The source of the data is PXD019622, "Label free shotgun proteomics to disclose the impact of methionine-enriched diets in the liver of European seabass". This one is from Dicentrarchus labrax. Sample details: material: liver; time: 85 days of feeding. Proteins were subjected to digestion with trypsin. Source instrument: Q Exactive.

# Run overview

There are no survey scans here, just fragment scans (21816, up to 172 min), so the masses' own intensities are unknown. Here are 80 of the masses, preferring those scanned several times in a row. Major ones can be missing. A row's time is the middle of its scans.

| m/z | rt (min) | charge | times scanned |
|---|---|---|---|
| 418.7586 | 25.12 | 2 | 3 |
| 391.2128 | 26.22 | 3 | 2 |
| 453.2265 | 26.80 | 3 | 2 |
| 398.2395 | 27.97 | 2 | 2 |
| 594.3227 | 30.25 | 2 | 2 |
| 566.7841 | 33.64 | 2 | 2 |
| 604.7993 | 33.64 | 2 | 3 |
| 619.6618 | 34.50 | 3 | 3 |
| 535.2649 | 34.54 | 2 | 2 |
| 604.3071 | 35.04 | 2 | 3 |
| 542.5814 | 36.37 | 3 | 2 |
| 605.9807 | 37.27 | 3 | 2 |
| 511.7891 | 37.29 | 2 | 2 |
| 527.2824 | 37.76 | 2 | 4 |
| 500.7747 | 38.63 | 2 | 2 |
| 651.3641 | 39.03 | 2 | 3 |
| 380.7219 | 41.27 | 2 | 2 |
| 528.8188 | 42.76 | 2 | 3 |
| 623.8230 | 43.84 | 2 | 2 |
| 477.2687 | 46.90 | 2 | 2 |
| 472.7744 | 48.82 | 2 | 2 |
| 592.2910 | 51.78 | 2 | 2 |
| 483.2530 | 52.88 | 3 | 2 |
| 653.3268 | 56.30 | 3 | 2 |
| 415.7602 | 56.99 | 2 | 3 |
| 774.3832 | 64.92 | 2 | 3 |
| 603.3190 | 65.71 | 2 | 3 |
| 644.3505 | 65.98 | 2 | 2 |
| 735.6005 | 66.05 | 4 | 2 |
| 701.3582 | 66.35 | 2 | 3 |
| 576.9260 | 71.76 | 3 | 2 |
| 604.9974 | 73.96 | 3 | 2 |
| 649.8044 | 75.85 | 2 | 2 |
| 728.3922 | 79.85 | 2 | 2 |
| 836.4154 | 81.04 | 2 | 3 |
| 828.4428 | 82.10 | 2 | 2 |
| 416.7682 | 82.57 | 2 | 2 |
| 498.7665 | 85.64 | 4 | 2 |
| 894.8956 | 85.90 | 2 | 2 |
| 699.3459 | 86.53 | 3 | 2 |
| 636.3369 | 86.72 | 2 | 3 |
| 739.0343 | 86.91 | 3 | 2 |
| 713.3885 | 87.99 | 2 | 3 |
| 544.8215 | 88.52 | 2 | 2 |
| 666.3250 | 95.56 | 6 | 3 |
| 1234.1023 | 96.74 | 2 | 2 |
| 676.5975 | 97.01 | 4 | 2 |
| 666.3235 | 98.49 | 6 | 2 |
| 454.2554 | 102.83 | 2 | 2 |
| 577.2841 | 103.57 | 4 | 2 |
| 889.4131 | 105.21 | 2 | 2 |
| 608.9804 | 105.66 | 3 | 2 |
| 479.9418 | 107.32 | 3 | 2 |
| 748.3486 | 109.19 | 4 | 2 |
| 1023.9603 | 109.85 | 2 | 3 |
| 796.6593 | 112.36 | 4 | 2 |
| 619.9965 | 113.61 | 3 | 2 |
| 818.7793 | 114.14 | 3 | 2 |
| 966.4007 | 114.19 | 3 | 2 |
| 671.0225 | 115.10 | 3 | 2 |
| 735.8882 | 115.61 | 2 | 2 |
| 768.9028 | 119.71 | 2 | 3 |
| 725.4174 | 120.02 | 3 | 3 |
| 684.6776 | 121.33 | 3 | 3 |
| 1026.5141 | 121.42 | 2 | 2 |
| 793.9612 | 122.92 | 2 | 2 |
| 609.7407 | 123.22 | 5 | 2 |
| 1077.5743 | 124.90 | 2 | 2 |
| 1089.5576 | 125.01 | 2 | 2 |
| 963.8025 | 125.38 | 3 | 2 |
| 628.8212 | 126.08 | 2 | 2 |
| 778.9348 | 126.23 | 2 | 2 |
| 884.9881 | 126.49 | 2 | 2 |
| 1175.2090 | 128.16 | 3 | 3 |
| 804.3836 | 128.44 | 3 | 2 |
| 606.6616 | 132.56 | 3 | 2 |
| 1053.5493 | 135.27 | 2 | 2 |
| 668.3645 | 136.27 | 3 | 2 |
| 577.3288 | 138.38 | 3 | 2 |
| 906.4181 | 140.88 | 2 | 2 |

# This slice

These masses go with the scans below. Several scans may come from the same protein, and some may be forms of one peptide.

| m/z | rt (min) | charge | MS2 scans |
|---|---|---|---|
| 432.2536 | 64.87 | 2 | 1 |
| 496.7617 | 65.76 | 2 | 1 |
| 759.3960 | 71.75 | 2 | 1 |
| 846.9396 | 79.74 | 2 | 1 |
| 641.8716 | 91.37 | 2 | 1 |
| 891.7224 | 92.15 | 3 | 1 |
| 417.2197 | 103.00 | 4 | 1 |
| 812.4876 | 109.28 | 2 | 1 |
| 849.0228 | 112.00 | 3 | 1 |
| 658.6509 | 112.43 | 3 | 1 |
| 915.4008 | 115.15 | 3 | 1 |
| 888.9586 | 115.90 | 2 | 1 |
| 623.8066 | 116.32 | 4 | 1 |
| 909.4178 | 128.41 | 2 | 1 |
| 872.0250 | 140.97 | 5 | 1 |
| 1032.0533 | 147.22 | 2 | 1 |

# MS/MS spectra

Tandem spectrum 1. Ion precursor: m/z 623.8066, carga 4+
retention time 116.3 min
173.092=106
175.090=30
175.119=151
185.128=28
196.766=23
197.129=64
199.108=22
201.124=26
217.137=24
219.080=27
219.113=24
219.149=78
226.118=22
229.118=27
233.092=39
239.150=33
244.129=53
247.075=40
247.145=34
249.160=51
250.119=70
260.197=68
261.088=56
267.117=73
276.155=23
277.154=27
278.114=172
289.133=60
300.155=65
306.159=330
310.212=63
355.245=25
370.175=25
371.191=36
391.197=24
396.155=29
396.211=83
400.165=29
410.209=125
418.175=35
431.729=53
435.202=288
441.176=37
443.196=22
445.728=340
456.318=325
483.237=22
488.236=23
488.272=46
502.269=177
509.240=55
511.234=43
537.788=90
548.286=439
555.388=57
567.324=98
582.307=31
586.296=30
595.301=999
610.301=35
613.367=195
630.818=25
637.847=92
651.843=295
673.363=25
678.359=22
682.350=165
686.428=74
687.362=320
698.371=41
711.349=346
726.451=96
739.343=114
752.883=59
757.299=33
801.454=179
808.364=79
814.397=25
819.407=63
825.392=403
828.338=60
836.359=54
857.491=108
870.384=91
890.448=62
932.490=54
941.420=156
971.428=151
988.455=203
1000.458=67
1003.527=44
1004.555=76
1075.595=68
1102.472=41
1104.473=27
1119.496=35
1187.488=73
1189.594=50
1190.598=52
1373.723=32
Fragment assignments: y(1) at 175.119 | y(2) at 306.159 | y(3) at 435.202 | y(4) at 548.286 | y(5) at 711.349 | y(6) at 825.392 | y(7) at 988.455 | y(8) at 1119.496 | b(3) at 355.245 | b(5) at 567.324 | b(6) at 682.350 | b(7) at 819.407 | b(7)²⁺ at 410.209 | b(8) at 890.448 | b(8)²⁺ at 445.728 | b(9) at 1003.527 | b(9)²⁺ at 502.269 | b(10)²⁺ at 537.788 | b(11) at 1189.594 | b(11)²⁺ at 595.301 | b(12)²⁺ at 651.843 | b(13) at 1373.723 | b(13)²⁺ at 687.362 | b(14)²⁺ at 752.883 | y(2)-NH3 at 289.133 | y(3)-NH3 at 418.175 | y(6)-NH3 at 808.364 | y(7)-NH3 at 971.428 | y(8)-NH3 at 1102.472 | b(2)-NH3 at 239.150 | b(11)-H2O²⁺ at 586.296 | b(13)-H2O²⁺ at 678.359 | internal AI at 185.128 | internal VP at 197.129 | internal DL-CO at 201.124 | internal DL at 229.118 | internal YI-CO at 249.160 | internal YN-CO at 250.119 | internal YI at 277.154 | internal YN at 278.114 | internal IAD at 300.155 | internal AIAD at 371.191 | internal NYI at 391.197 | internal YNY at 441.176 | b(11)+i at 1190.598
Putative peptide: VRVPDDHAIADLAMYNYIEMR (99%)
Protein: Kynurenine 3-monooxygenase (KMO, A0A8C4GT33)

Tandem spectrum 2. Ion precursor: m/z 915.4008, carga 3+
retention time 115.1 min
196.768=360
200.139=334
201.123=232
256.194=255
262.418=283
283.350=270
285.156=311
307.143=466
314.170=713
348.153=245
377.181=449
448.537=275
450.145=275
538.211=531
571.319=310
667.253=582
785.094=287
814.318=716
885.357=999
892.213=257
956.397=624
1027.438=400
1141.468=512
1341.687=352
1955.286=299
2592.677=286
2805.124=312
Fragment assignments: y(2) at 307.143 | y(4) at 538.211 | y(5) at 667.253 | y(6) at 814.318 | y(7) at 885.357 | y(8) at 956.397 | y(9) at 1027.438 | y(10) at 1141.468 | b(3) at 314.170 | y(3)-NH3 at 450.145 | internal AFE at 348.153
Putative peptide: IAEINFNLDADDNSANAAAFEAC(+57.02)C(+57.02)K (90%)
Protein: Protein phosphatase 6 regulatory subunit 2 (ppp6r2a, A0A8P4KSE6)

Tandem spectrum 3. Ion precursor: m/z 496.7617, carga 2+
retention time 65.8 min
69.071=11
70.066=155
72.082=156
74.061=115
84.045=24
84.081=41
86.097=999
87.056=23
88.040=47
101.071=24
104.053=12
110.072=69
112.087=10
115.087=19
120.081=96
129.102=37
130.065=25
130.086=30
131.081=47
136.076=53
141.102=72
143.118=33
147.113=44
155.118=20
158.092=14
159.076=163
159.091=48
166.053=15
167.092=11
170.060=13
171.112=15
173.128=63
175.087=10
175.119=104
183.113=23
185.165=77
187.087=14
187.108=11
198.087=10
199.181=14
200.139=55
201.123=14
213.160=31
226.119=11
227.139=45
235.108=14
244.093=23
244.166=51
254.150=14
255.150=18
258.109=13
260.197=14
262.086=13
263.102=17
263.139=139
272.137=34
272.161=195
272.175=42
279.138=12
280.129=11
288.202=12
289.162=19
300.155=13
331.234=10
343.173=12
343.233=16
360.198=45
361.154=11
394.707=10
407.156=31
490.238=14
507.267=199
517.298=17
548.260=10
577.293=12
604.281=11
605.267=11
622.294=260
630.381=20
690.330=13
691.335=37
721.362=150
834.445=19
Fragment assignments: y(1) at 175.119 | y(2) at 289.162 | y(3) at 360.198 | y(4) at 507.267 | y(5) at 622.294 | y(6) at 721.362 | y(7) at 834.445 | b(2) at 159.076 | b(3) at 272.161 | y(1)-NH3 at 158.092 | y(2)-NH3 at 272.137 | y(3)-NH3 at 343.173 | y(4)-NH3 at 490.238 | y(5)-H2O at 604.281 | y(5)-NH3 at 605.267 | b(3)-H2O at 254.150 | a(1) at 74.061 | a(2) at 131.081 | a(3) at 244.166 | internal GL-CO at 143.118 | internal GL at 171.112 | internal LV-CO at 185.165 | internal LV at 213.160 | internal DF-CO at 235.108 | internal DF at 263.102 | imm. V at 72.082 | imm. L/I at 86.097 | imm. N at 87.056 | imm. D at 88.040 | imm. R-NH3 at 112.087 | imm. F at 120.081
Putative peptide: TGLVDFANR (99%)
Protein: Bifunctional purine biosynthesis protein ATIC (atic, A0A8C4HXH0)

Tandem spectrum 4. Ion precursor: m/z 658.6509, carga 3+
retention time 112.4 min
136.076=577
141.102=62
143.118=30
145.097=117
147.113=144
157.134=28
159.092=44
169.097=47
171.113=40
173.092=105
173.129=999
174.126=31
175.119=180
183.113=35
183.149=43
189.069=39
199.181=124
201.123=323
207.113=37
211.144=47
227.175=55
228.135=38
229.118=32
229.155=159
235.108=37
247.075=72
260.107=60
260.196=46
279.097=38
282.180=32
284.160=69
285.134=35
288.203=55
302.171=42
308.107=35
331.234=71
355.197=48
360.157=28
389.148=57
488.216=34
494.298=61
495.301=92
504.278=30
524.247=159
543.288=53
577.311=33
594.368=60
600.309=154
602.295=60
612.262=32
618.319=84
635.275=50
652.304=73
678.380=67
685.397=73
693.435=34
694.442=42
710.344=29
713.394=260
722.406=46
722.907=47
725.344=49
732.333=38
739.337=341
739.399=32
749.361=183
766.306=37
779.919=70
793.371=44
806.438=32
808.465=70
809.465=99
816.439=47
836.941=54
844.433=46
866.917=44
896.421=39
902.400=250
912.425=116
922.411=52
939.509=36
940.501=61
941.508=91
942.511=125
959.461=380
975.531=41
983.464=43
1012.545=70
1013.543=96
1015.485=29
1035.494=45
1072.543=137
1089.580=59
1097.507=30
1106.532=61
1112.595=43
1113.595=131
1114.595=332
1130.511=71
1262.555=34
Fragment assignments: y(1) at 175.119 | y(4) at 524.247 | y(5) at 652.304 | y(6) at 739.337 | y(7) at 902.400 | y(8) at 1015.485 | y(9) at 1130.511 | b(5) at 543.288 | b(6) at 600.309 | b(7) at 713.394 | b(8) at 844.433 | b(9) at 959.461 | b(10) at 1072.543 | y(5)-NH3 at 635.275 | a(7) at 685.397 | a(8) at 816.439 | internal LMD at 360.157 | imm. Y at 136.076
Putative peptide: RSGLEGLMDLYSQGYER (99%)
Protein: Protein phosphatase 6 regulatory subunit 2 (ppp6r2a, A0A8P4KSE6)

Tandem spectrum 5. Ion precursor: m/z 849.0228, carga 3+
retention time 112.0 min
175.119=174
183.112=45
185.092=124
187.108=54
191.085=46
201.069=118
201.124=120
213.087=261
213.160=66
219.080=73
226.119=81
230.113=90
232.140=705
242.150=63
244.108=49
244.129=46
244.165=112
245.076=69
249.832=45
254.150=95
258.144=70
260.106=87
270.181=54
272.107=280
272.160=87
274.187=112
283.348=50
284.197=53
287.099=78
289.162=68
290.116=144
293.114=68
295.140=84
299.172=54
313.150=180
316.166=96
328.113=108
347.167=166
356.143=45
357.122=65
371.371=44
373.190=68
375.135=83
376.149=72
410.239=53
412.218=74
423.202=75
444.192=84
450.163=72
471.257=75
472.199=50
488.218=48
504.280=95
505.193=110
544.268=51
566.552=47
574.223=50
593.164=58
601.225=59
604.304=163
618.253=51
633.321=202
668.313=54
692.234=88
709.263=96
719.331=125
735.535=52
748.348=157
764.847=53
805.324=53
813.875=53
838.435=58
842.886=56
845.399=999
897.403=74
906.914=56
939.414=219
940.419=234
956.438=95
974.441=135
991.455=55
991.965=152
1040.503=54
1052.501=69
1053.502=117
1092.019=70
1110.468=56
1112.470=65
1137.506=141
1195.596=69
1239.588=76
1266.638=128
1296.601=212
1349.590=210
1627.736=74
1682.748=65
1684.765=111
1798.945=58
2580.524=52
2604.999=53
Fragment assignments: y(1) at 175.119 | y(2) at 274.187 | y(4) at 504.280 | y(5) at 633.321 | y(6) at 748.348 | y(7) at 845.399 | y(7)²⁺ at 423.202 | y(8) at 974.441 | y(9) at 1137.506 | y(11) at 1349.590 | b(3) at 287.099 | b(4) at 450.163 | b(6) at 709.263 | y(4)-NH3²⁺ at 244.129 | y(8)-H2O at 956.438 | y(10)-NH3²⁺ at 618.253 | b(5)-NH3 at 593.164 | b(6)-NH3 at 692.234 | b(7)-NH3 at 805.324 | internal DPD at 328.113 | internal C(+57.02)VL at 373.190 | internal QMD at 375.135 | internal PDY at 376.149 | internal LQMD at 488.218 | internal PDYE at 505.193
Putative peptide: N(+0.98)GNYC(+57.02)VLQMDPDYEPDETEVR (50%) / NGN(+0.98)YC(+57.02)VLQMDPDYEPDETEVR (45%)
Protein: Bifunctional purine biosynthesis protein ATIC (atic, A0A8C4HXH0)

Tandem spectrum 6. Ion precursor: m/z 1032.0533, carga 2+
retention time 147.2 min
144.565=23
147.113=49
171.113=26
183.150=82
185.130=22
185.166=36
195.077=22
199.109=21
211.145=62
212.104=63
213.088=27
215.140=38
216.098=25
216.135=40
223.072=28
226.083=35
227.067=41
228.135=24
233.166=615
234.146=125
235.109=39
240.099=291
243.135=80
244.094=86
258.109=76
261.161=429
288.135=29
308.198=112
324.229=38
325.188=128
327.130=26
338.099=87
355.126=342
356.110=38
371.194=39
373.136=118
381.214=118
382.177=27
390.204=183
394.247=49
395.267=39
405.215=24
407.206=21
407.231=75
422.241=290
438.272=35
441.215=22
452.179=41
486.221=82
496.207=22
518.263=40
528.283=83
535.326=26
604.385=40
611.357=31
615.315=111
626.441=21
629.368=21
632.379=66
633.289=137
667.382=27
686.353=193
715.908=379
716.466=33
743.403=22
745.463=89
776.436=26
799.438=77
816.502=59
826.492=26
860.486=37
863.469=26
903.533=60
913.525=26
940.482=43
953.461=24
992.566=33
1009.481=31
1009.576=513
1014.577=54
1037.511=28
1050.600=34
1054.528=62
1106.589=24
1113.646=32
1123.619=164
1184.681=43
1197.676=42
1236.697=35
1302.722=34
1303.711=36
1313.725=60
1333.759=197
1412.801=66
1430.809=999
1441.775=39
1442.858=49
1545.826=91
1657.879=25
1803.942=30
Fragment assignments: y(1) at 147.113 | y(2) at 234.146 | y(3) at 381.214 | y(4) at 528.283 | y(5) at 615.315 | y(6) at 686.353 | y(7) at 799.438 | y(9) at 1009.576 | y(10) at 1123.619 | y(11) at 1236.697 | y(12) at 1333.759 | y(12)²⁺ at 667.382 | y(13) at 1430.809 | y(13)²⁺ at 715.908 | y(14) at 1545.826 | b(2) at 261.161 | b(3) at 390.204 | b(4) at 518.263 | b(5) at 633.289 | b(8) at 940.482 | b(9) at 1054.528 | y(2)-H2O at 216.135 | y(10)-NH3 at 1106.589 | y(13)-H2O at 1412.801 | a(2) at 233.166 | internal PL-CO at 183.150 | internal LA at 185.130 | internal PL at 211.145 | internal NP at 212.104 | internal DP at 213.088 | internal LE-CO at 215.140 | internal QD-CO at 216.098 | internal LN at 228.135 | internal SF at 235.109 | internal EQ-H2O at 240.099 | internal LE at 243.135 | internal QD at 244.094 | internal EQ at 258.109 | internal PPL at 308.198 | internal PLL at 324.229 | internal PLN at 325.188 | internal EQD-H2O at 355.126 | internal LEQ at 371.194 | internal EQD at 373.136 | internal SFF at 382.177 | internal PLLA at 395.267 | internal PPLN at 422.241 | internal LNPL at 438.272 | internal LEQD at 486.221 | internal PLNPL at 535.326 | internal PLLASF at 629.368 | internal PPLNPL at 632.379
Putative peptide: FLEQDPPLNPLLASFFSK (90%)
Protein: Protein phosphatase 6 regulatory subunit 2 (ppp6r2a, A0A8P4KSE6)

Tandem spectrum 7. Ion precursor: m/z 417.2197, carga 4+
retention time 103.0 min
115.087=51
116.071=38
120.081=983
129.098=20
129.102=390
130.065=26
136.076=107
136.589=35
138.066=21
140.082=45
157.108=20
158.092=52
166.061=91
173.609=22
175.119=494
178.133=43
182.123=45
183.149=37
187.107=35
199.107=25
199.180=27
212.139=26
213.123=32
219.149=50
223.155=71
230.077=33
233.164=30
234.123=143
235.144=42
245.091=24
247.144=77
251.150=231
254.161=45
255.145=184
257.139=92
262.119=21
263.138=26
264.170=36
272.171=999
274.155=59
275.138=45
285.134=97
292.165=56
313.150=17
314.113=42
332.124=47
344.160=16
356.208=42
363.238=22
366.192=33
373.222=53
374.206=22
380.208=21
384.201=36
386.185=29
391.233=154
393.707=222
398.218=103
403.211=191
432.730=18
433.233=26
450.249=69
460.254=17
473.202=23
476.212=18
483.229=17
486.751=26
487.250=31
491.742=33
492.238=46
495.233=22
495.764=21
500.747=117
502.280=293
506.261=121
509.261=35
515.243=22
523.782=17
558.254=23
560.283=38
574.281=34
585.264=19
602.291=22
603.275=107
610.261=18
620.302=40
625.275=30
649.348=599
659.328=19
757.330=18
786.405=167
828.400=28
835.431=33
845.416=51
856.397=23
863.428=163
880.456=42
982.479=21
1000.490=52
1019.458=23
Fragment assignments: y(1) at 175.119 | y(2) at 272.171 | y(2)²⁺ at 136.589 | y(3) at 403.211 | y(4) at 502.280 | y(5) at 649.348 | y(6) at 786.405 | y(6)²⁺ at 393.707 | y(7)²⁺ at 450.249 | y(8)²⁺ at 523.782 | b(2) at 292.165 | b(3) at 391.233 | b(4) at 506.261 | b(5) at 620.302 | b(7) at 880.456 | b(8)²⁺ at 509.261 | y(1)-H2O at 157.108 | y(1)-NH3 at 158.092 | y(2)-H2O at 254.161 | y(2)-NH3 at 255.145 | y(3)-NH3 at 386.185 | b(2)-H2O at 274.155 | b(2)-NH3 at 275.138 | b(3)-H2O at 373.222 | b(3)-NH3 at 374.206 | b(5)-H2O at 602.291 | b(5)-NH3 at 603.275 | b(7)-NH3 at 863.428 | b(8)-NH3 at 1000.490 | b(8)-NH3²⁺ at 500.747 | b(9)-NH3²⁺ at 574.281 | a(2) at 264.170 | a(3) at 363.238 | internal FV-CO at 219.149 | internal LH-CO at 223.155 | internal DN at 230.077 | internal NF-CO at 234.123 | internal YV-CO at 235.144 | internal FV at 247.144 | internal LH at 251.150 | internal HF-CO at 257.139 | internal NF at 262.119 | internal YV at 263.138 | internal HF at 285.134 | internal HFV at 384.201 | internal FLH at 398.218 | internal VDNF at 476.212 | internal HFVM at 515.243 | imm. F at 120.081 | imm. Y at 136.076
Putative peptide: KYVDNFLHFVMPR (99%)
Protein: Kynurenine 3-monooxygenase (KMO, A0A8C4GT33)

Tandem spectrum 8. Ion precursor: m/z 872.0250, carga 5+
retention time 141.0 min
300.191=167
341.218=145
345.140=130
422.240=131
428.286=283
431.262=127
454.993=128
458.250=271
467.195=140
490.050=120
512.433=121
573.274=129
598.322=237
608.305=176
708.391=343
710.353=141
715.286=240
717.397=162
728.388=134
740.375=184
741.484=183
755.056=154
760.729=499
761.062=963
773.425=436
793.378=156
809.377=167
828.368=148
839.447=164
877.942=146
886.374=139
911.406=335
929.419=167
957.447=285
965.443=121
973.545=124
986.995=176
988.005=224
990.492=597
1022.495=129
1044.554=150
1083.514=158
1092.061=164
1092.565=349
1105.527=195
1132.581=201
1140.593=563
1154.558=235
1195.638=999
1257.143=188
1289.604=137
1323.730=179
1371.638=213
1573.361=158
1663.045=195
Fragment assignments: y(3) at 458.250 | y(5) at 708.391 | y(9) at 1195.638 | y(9)²⁺ at 598.322 | y(10) at 1323.730 | y(16)²⁺ at 986.995 | y(18)²⁺ at 1092.061 | y(19)²⁺ at 1140.593 | y(19)³⁺ at 760.729 | b(7)-H2O at 886.374 | internal PPIN at 422.240 | internal PPINGE at 608.305 | internal PHGYME at 715.286 | y(19)³⁺+i at 761.062 | y(18)²⁺+i at 1092.565
Putative peptide: FNYSQTYIPHGYMELTMPPINGEFAMKPNYLHIWPR (60%) / other (40%)
Protein: Kynurenine 3-monooxygenase (KMO, A0A8C4GT33), if the peptide is right

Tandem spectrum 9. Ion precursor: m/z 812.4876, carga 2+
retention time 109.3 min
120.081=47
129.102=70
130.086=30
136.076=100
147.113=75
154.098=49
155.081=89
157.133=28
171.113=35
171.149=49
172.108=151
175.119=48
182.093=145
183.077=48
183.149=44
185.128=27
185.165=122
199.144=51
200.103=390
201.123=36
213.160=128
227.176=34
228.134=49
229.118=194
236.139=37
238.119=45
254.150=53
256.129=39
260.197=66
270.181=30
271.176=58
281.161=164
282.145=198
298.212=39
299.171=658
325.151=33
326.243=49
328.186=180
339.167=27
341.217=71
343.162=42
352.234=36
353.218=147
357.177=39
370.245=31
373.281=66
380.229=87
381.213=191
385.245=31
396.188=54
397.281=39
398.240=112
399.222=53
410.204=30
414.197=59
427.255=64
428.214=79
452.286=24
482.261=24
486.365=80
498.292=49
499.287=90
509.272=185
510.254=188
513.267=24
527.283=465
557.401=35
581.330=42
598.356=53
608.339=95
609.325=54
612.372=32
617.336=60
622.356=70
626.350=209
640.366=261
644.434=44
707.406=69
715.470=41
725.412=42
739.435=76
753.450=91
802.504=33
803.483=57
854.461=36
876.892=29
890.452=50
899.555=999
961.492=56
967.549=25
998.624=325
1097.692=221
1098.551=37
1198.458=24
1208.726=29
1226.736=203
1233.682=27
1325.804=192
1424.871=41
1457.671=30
Fragment assignments: y(1) at 147.113 | y(2) at 260.197 | y(3) at 373.281 | y(4) at 486.365 | y(5) at 557.401 | y(6) at 644.434 | y(7) at 715.470 | y(8) at 802.504 | y(9) at 899.555 | y(10) at 998.624 | y(11) at 1097.692 | y(12) at 1226.736 | y(13) at 1325.804 | y(14) at 1424.871 | b(2) at 200.103 | b(3) at 299.171 | b(4) at 398.240 | b(5) at 527.283 | b(6) at 626.350 | b(7) at 725.412 | y(1)-H2O at 129.102 | y(1)-NH3 at 130.086 | y(12)-H2O at 1208.726 | b(2)-H2O at 182.093 | b(2)-NH3 at 183.077 | b(3)-H2O at 281.161 | b(3)-NH3 at 282.145 | b(4)-H2O at 380.229 | b(4)-NH3 at 381.213 | b(5)-H2O at 509.272 | b(5)-NH3 at 510.254 | b(6)-H2O at 608.339 | b(6)-NH3 at 609.325 | b(7)-H2O at 707.406 | b(13)-H2O at 1233.682 | a(2) at 172.108 | a(3) at 271.176 | a(4) at 370.245 | a(5) at 499.287 | a(6) at 598.356 | prec-H2O²⁺ at 803.483 | internal AL-CO at 157.133 | internal AV at 171.113 | internal VV-CO at 171.149 | internal AL at 185.128 | internal VV at 199.144 | internal VE-CO at 201.123 | internal LI at 227.176 | internal VE at 229.118 | internal PSA-H2O at 238.119 | internal PSA at 256.129 | internal AVV at 270.181 | internal ALI at 298.212 | internal VVE at 328.186 | internal PSAS at 343.162 | internal SALI at 385.245 | internal AVVE at 399.222 | internal PSASA at 414.197 | internal VVEV at 427.255
Putative peptide: QAVVEVVPSASALIIK (99%)
Protein: Large ribosomal subunit protein uL11 (rpl12, A0A8C4I484)

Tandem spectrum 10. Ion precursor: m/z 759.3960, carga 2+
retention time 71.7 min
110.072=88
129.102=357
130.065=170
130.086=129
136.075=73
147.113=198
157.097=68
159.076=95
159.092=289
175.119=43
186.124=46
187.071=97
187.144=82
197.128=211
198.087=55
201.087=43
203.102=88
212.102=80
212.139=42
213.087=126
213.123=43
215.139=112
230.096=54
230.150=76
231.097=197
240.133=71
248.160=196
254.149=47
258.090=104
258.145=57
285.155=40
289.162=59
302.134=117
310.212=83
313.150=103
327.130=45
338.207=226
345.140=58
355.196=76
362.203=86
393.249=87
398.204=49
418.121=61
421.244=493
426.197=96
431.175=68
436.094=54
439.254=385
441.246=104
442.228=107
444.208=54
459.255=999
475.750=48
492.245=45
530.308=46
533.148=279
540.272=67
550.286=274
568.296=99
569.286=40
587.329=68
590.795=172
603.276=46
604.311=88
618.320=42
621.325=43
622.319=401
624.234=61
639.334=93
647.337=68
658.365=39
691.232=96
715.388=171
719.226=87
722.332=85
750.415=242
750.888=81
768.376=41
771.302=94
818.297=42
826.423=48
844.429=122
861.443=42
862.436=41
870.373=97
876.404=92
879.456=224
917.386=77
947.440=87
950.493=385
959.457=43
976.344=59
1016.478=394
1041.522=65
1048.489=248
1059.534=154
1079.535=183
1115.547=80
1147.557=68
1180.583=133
Fragment assignments: y(1) at 147.113 | y(2) at 248.160 | y(3) at 362.203 | y(4) at 459.255 | y(5) at 622.319 | y(6) at 750.415 | y(7) at 879.456 | y(8) at 950.493 | y(8)²⁺ at 475.750 | y(9) at 1079.535 | y(9)²⁺ at 540.272 | y(10) at 1180.583 | y(10)²⁺ at 590.795 | y(11)²⁺ at 647.337 | b(3) at 338.207 | b(4) at 439.254 | b(5) at 568.296 | b(6) at 639.334 | b(7) at 768.376 | b(9) at 1059.534 | y(1)-H2O at 129.102 | y(1)-NH3 at 130.086 | y(2)-H2O at 230.150 | y(4)-H2O at 441.246 | y(4)-NH3 at 442.228 | y(5)-H2O at 604.311 | y(7)-H2O at 861.443 | y(7)-NH3 at 862.436 | b(4)-H2O at 421.244 | b(5)-H2O at 550.286 | b(6)-H2O at 621.325 | b(9)-H2O at 1041.522 | a(2) at 197.128 | a(3) at 310.212 | prec-NH3²⁺ at 750.888 | internal LT-CO at 187.144 | internal EA at 201.087 | internal TE-CO at 203.102 | internal PN at 212.102 | internal TE-H2O at 213.087 | internal LT at 215.139 | internal TE at 231.097 | internal EK-H2O at 240.133 | internal EK at 258.145 | internal TEA at 302.134 | internal PNT at 313.150 | internal TEAE at 431.175 | internal AEKY at 492.245 | imm. Y at 136.075
Putative peptide: (-17.03)-QLLTEAEKYPNTK (99%)
Protein: Kynurenine 3-monooxygenase (KMO, A0A8C4GT33)

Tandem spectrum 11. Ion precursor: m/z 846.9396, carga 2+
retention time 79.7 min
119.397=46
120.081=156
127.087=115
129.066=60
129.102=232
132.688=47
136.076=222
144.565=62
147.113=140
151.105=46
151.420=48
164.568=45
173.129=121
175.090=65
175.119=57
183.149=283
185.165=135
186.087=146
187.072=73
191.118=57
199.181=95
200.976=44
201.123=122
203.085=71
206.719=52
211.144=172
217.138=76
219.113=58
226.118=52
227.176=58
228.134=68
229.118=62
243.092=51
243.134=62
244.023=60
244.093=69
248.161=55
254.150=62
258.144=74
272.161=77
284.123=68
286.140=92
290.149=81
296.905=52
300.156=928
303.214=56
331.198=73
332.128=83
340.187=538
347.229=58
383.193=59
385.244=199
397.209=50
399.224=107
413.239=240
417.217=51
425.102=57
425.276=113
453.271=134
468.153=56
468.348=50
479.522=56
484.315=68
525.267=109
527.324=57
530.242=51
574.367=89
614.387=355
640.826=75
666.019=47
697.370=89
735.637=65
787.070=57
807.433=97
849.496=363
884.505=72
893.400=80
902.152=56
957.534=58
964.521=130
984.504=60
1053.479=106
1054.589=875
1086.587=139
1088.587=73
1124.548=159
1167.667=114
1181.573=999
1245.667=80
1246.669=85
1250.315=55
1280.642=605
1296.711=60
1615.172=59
Fragment assignments: y(1) at 147.113 | y(2) at 303.214 | y(5) at 574.367 | y(8) at 849.496 | y(9) at 964.521 | y(10) at 1124.548 | y(11) at 1181.573 | y(12) at 1280.642 | y(12)²⁺ at 640.826 | y(13)²⁺ at 697.370 | b(2) at 187.072 | b(3) at 300.156 | b(4) at 413.239 | y(1)-H2O at 129.102 | a(3) at 272.161 | a(4) at 385.244 | internal DGA at 244.093 | imm. F at 120.081
Putative peptide: ADLIVGC(+57.02)DGAFSAIRK (99%)
Protein: Kynurenine 3-monooxygenase (KMO, A0A8C4GT33)

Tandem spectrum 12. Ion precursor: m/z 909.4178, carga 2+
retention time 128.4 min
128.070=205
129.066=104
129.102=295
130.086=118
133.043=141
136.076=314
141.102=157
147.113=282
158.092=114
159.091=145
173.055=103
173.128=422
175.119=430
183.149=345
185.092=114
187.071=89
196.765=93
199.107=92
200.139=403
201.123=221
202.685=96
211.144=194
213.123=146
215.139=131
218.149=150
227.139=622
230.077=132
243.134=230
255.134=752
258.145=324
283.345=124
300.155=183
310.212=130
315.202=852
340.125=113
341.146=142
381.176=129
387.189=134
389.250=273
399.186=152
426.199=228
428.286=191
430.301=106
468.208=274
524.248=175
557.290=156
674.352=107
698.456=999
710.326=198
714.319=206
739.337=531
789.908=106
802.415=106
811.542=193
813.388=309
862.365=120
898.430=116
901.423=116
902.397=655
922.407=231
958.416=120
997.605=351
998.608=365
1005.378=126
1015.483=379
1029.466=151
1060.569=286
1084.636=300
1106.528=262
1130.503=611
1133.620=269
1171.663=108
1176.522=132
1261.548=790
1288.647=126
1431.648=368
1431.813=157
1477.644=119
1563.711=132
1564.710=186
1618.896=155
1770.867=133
Against scan 4, the neutral mass is about 156.11 Da lighter. The peaks in common include scan 4's y(1), y(4), y(6), y(7), y(8) and y(9). Shifted by that mass: scan 4's b(7) to 557.290 (b(6) here).
Fragment assignments: y(1) at 175.119 | y(4) at 524.248 | y(6) at 739.337 | y(7) at 902.397 | y(8) at 1015.483 | y(9) at 1130.503 | y(10) at 1261.548 | y(12) at 1431.648 | b(3) at 258.145 | b(4) at 387.189 | b(6) at 557.290 | y(1)-NH3 at 158.092 | b(5)-H2O at 426.199 | b(9)-H2O at 898.430 | internal GLE at 300.155 | imm. Y at 136.076
Putative peptide: SGLEGLMDLYSQGYER (90%)
Protein: Protein phosphatase 6 regulatory subunit 2 (ppp6r2a, A0A8P4KSE6)

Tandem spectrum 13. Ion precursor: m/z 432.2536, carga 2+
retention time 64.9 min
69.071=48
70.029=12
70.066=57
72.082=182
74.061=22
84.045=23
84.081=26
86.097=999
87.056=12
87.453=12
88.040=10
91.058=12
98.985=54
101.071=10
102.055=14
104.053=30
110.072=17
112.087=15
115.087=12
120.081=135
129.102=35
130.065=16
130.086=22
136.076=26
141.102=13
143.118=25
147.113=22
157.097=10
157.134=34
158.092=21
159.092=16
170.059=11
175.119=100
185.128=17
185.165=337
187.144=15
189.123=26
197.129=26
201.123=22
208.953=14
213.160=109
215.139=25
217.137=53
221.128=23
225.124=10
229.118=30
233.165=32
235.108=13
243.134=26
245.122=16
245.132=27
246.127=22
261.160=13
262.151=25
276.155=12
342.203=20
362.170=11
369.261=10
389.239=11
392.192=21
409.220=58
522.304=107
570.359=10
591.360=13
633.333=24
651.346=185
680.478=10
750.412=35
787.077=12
Fragment assignments: y(1) at 175.119 | y(2) at 262.151 | y(3) at 409.220 | y(4) at 522.304 | y(5) at 651.346 | y(6) at 750.412 | b(2) at 213.160 | b(3) at 342.203 | y(1)-NH3 at 158.092 | y(2)-NH3 at 245.122 | y(3)-NH3 at 392.192 | y(5)-H2O at 633.333 | a(2) at 185.165 | internal VE-CO at 201.123 | internal EI-CO at 215.139 | internal EI-H2O at 225.124 | internal VE at 229.118 | internal IF-CO at 233.165 | internal FS at 235.108 | internal EI at 243.134 | internal IF at 261.160 | imm. V at 72.082 | imm. E-H2O at 84.045 | imm. L/I at 86.097 | imm. E at 102.055 | imm. R-NH3 at 112.087 | imm. F at 120.081
Putative peptide: IVEIFSR (99%)
Protein: GTP cyclohydrolase 1 (GCH1, E6ZHP6)

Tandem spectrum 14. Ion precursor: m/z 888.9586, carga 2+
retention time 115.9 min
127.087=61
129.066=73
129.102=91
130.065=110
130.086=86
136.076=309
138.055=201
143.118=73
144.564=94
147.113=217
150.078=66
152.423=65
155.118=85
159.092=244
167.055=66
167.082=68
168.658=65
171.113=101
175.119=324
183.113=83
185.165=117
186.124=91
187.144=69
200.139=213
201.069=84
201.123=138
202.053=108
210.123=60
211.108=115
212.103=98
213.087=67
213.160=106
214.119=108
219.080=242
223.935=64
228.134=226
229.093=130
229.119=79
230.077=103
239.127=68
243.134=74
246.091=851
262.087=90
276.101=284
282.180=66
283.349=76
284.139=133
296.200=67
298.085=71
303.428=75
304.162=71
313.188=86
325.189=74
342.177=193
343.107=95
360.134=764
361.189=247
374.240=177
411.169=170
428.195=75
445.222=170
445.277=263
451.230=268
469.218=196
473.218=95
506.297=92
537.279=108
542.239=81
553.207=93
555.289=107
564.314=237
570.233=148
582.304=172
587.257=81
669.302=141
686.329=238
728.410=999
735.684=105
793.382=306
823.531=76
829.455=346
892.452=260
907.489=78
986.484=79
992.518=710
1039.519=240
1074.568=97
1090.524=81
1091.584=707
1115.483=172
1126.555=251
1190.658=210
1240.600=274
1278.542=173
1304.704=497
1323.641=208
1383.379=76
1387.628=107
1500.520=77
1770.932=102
Fragment assignments: y(1) at 147.113 | y(3) at 374.240 | y(4) at 445.277 | y(6) at 728.410 | y(7) at 829.455 | y(8) at 992.518 | y(9) at 1091.584 | y(10) at 1190.658 | y(11) at 1304.704 | b(2) at 246.091 | b(3) at 360.134 | b(4) at 473.218 | b(5) at 587.257 | b(6) at 686.329 | y(1)-H2O at 129.102 | y(1)-NH3 at 130.086 | y(9)-NH3 at 1074.568 | b(3)-NH3 at 343.107 | b(5)-NH3 at 570.233 | b(6)-NH3 at 669.302 | a(4) at 445.222 | internal NV-CO at 186.124 | internal NI-CO at 200.139 | internal NV at 214.119 | internal NI at 228.134 | internal NN at 229.093 | internal PW at 284.139 | internal NVV at 313.188 | internal NNI at 342.177 | internal PWAN at 469.218 | internal PWANL at 582.304 | imm. Y at 136.076 | imm. W at 159.092
Putative peptide: MNNINVVYTPWANLK (99%)
Protein: Coiled-coil domain-containing protein 25 (A0A8P4KM09)

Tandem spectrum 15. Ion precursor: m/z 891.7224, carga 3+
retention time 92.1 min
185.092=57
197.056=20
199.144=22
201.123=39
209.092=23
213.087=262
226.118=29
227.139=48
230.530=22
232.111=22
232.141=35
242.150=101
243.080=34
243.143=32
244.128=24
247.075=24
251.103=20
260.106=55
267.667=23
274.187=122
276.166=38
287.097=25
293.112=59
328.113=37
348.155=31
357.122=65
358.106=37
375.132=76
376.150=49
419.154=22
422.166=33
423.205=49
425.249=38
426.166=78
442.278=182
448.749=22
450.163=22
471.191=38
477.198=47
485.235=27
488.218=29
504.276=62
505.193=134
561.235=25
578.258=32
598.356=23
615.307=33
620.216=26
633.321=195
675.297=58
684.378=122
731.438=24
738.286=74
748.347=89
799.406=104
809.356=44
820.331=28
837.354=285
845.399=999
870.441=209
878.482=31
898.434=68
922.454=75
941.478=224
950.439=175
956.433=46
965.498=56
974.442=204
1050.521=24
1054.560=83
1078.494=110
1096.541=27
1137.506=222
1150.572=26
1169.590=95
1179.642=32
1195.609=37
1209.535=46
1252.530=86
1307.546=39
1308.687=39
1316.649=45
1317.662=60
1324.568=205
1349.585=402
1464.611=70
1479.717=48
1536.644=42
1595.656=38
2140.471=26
Fragment assignments: y(2) at 274.187 | y(4) at 504.276 | y(5) at 633.321 | y(6) at 748.347 | y(7) at 845.399 | y(7)²⁺ at 423.205 | y(8) at 974.442 | y(9) at 1137.506 | y(10) at 1252.530 | y(11) at 1349.585 | y(11)²⁺ at 675.297 | y(12) at 1464.611 | y(13) at 1595.656 | b(2) at 244.128 | b(5) at 578.258 | b(6) at 738.286 | b(7) at 837.354 | b(8) at 950.439 | b(9) at 1078.494 | b(10) at 1209.535 | b(11) at 1324.568 | b(13) at 1536.644 | y(5)-H2O at 615.307 | y(8)-H2O at 956.433 | b(2)-H2O at 226.118 | b(5)-NH3 at 561.235 | b(7)-NH3 at 820.331 | b(11)-NH3 at 1307.546 | a(7) at 809.356 | internal DP-CO at 185.092 | internal DP at 213.087 | internal C(+57.02)V-CO at 232.111 | internal LQ at 242.150 | internal MD at 247.075 | internal C(+57.02)V at 260.106 | internal N(+0.98)GN at 287.097 | internal YE at 293.112 | internal DPD at 328.113 | internal QMD at 375.132 | internal PDY at 376.150 | internal N(+0.98)GNY at 450.163 | internal LQMD at 488.218 | internal PDYE at 505.193
Putative peptide: KN(+0.98)GNYC(+57.02)VLQMDPDYEPDETEVR (85%) / KNGN(+0.98)YC(+57.02)VLQMDPDYEPDETEVR (15%)
Protein: Bifunctional purine biosynthesis protein ATIC (atic, A0A8C4HXH0)

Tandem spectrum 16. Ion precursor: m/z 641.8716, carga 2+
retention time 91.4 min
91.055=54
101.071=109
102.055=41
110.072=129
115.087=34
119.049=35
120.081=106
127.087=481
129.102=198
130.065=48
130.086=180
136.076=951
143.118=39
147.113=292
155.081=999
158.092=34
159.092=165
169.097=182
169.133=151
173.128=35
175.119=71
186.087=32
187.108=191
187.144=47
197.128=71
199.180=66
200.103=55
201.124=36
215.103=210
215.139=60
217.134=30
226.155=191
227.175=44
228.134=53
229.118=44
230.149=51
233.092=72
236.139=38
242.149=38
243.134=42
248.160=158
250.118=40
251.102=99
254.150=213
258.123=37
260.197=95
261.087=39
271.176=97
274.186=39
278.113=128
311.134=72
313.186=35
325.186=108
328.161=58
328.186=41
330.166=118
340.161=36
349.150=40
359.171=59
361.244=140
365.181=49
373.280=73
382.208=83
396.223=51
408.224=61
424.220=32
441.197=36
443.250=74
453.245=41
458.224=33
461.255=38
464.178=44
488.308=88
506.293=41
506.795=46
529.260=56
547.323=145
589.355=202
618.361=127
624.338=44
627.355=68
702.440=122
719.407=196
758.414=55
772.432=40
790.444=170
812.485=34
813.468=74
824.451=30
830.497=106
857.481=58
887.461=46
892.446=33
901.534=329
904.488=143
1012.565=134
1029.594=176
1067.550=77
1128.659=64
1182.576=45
Fragment assignments: y(1) at 147.113 | y(2) at 260.197 | y(3) at 373.280 | y(4) at 488.308 | y(5) at 589.355 | y(6) at 702.440 | y(7) at 830.497 | y(8) at 901.534 | y(9) at 1029.594 | y(10) at 1128.659 | b(2) at 155.081 | b(3) at 254.150 | b(4) at 382.208 | b(5) at 453.245 | y(1)-H2O at 129.102 | y(1)-NH3 at 130.086 | y(7)-H2O at 812.485 | y(7)-NH3 at 813.468 | y(9)-NH3 at 1012.565 | y(9)-H2O²⁺ at 506.293 | b(3)-H2O at 236.139 | b(4)-NH3 at 365.181 | b(9)-H2O at 892.446 | a(2) at 127.087 | a(3) at 226.155 | internal AQI at 313.186 | internal PVQ at 325.186 | internal QAQ at 328.161 | internal ITD at 330.166 | internal PVQA at 396.223 | internal ITDL at 443.250 | internal QITD at 458.224 | imm. Q at 101.071 | y(9)-H2O²⁺+i at 506.795
Putative peptide: GPVQAQITDLIK (99%)
Protein: Protein phosphatase 6 regulatory subunit 2 (ppp6r2a, A0A8P4KSE6)
Another precursor seems to contribute: VDYNATAWLTK/2 at m/z 641.33, with b(2) at 215.103 | y(2) at 248.160 | y(3) at 361.244 | y(4) at 547.323 | y(5) at 618.361 | y(6) at 719.407 | y(7) at 790.444 | y(8) at 904.488 | y(9) at 1067.550 | y(10) at 1182.576

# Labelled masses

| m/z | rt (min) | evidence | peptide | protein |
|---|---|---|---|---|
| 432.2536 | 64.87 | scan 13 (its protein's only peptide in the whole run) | IVEIFSR | GCH1 (rests on one peptide) |
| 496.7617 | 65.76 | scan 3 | TGLVDFANR | atic |
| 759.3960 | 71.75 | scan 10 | (-17.03)-QLLTEAEKYPNTK | KMO |
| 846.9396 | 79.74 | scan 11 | ADLIVGC(+57.02)DGAFSAIRK | KMO |
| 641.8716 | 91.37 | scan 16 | GPVQAQITDLIK | ppp6r2a |
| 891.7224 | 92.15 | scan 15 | KN(+0.98)GNYC(+57.02)VLQMDPDYEPDETEVR (site uncertain) | atic |
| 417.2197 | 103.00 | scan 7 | KYVDNFLHFVMPR | KMO |
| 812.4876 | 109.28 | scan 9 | QAVVEVVPSASALIIK | rpl12 |
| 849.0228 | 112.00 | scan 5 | N(+0.98)GNYC(+57.02)VLQMDPDYEPDETEVR (site uncertain) | atic |
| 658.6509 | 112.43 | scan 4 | RSGLEGLMDLYSQGYER | ppp6r2a |
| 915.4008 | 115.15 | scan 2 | IAEINFNLDADDNSANAAAFEAC(+57.02)C(+57.02)K | ppp6r2a |
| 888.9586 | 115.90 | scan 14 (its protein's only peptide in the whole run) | MNNINVVYTPWANLK | Coiled-coil domain-containing protein 25 (A0A8P4KM09) (rests on one peptide) |
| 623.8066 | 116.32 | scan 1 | VRVPDDHAIADLAMYNYIEMR | KMO |
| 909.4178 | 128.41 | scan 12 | SGLEGLMDLYSQGYER | ppp6r2a |
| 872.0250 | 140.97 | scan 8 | FNYSQTYIPHGYMELTMPPINGEFAMKPNYLHIWPR (uncertain) | KMO, if the peptide is right |
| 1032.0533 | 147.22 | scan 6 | FLEQDPPLNPLLASFFSK | ppp6r2a |

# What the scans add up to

- Scans 1, 7, 10 and 11: 4 peptides of Kynurenine 3-monooxygenase (KMO, A0A8C4GT33). These scans cover residues 125-137, 168-183, 369-389 and 401-413 of its 489 residues. Scan 8 may belong here too.
- Scans 2, 4, 6, 12 and 16: 5 peptides of Protein phosphatase 6 regulatory subunit 2 (ppp6r2a, A0A8P4KSE6). These scans cover residues 109-126, 280-296, 501-512 and 607-631 of its 897 residues.
- Scans 3, 5 and 15: 3 peptides of Bifunctional purine biosynthesis protein ATIC (atic, A0A8C4HXH0). These scans cover residues 15-23 and 358-379 of its 591 residues.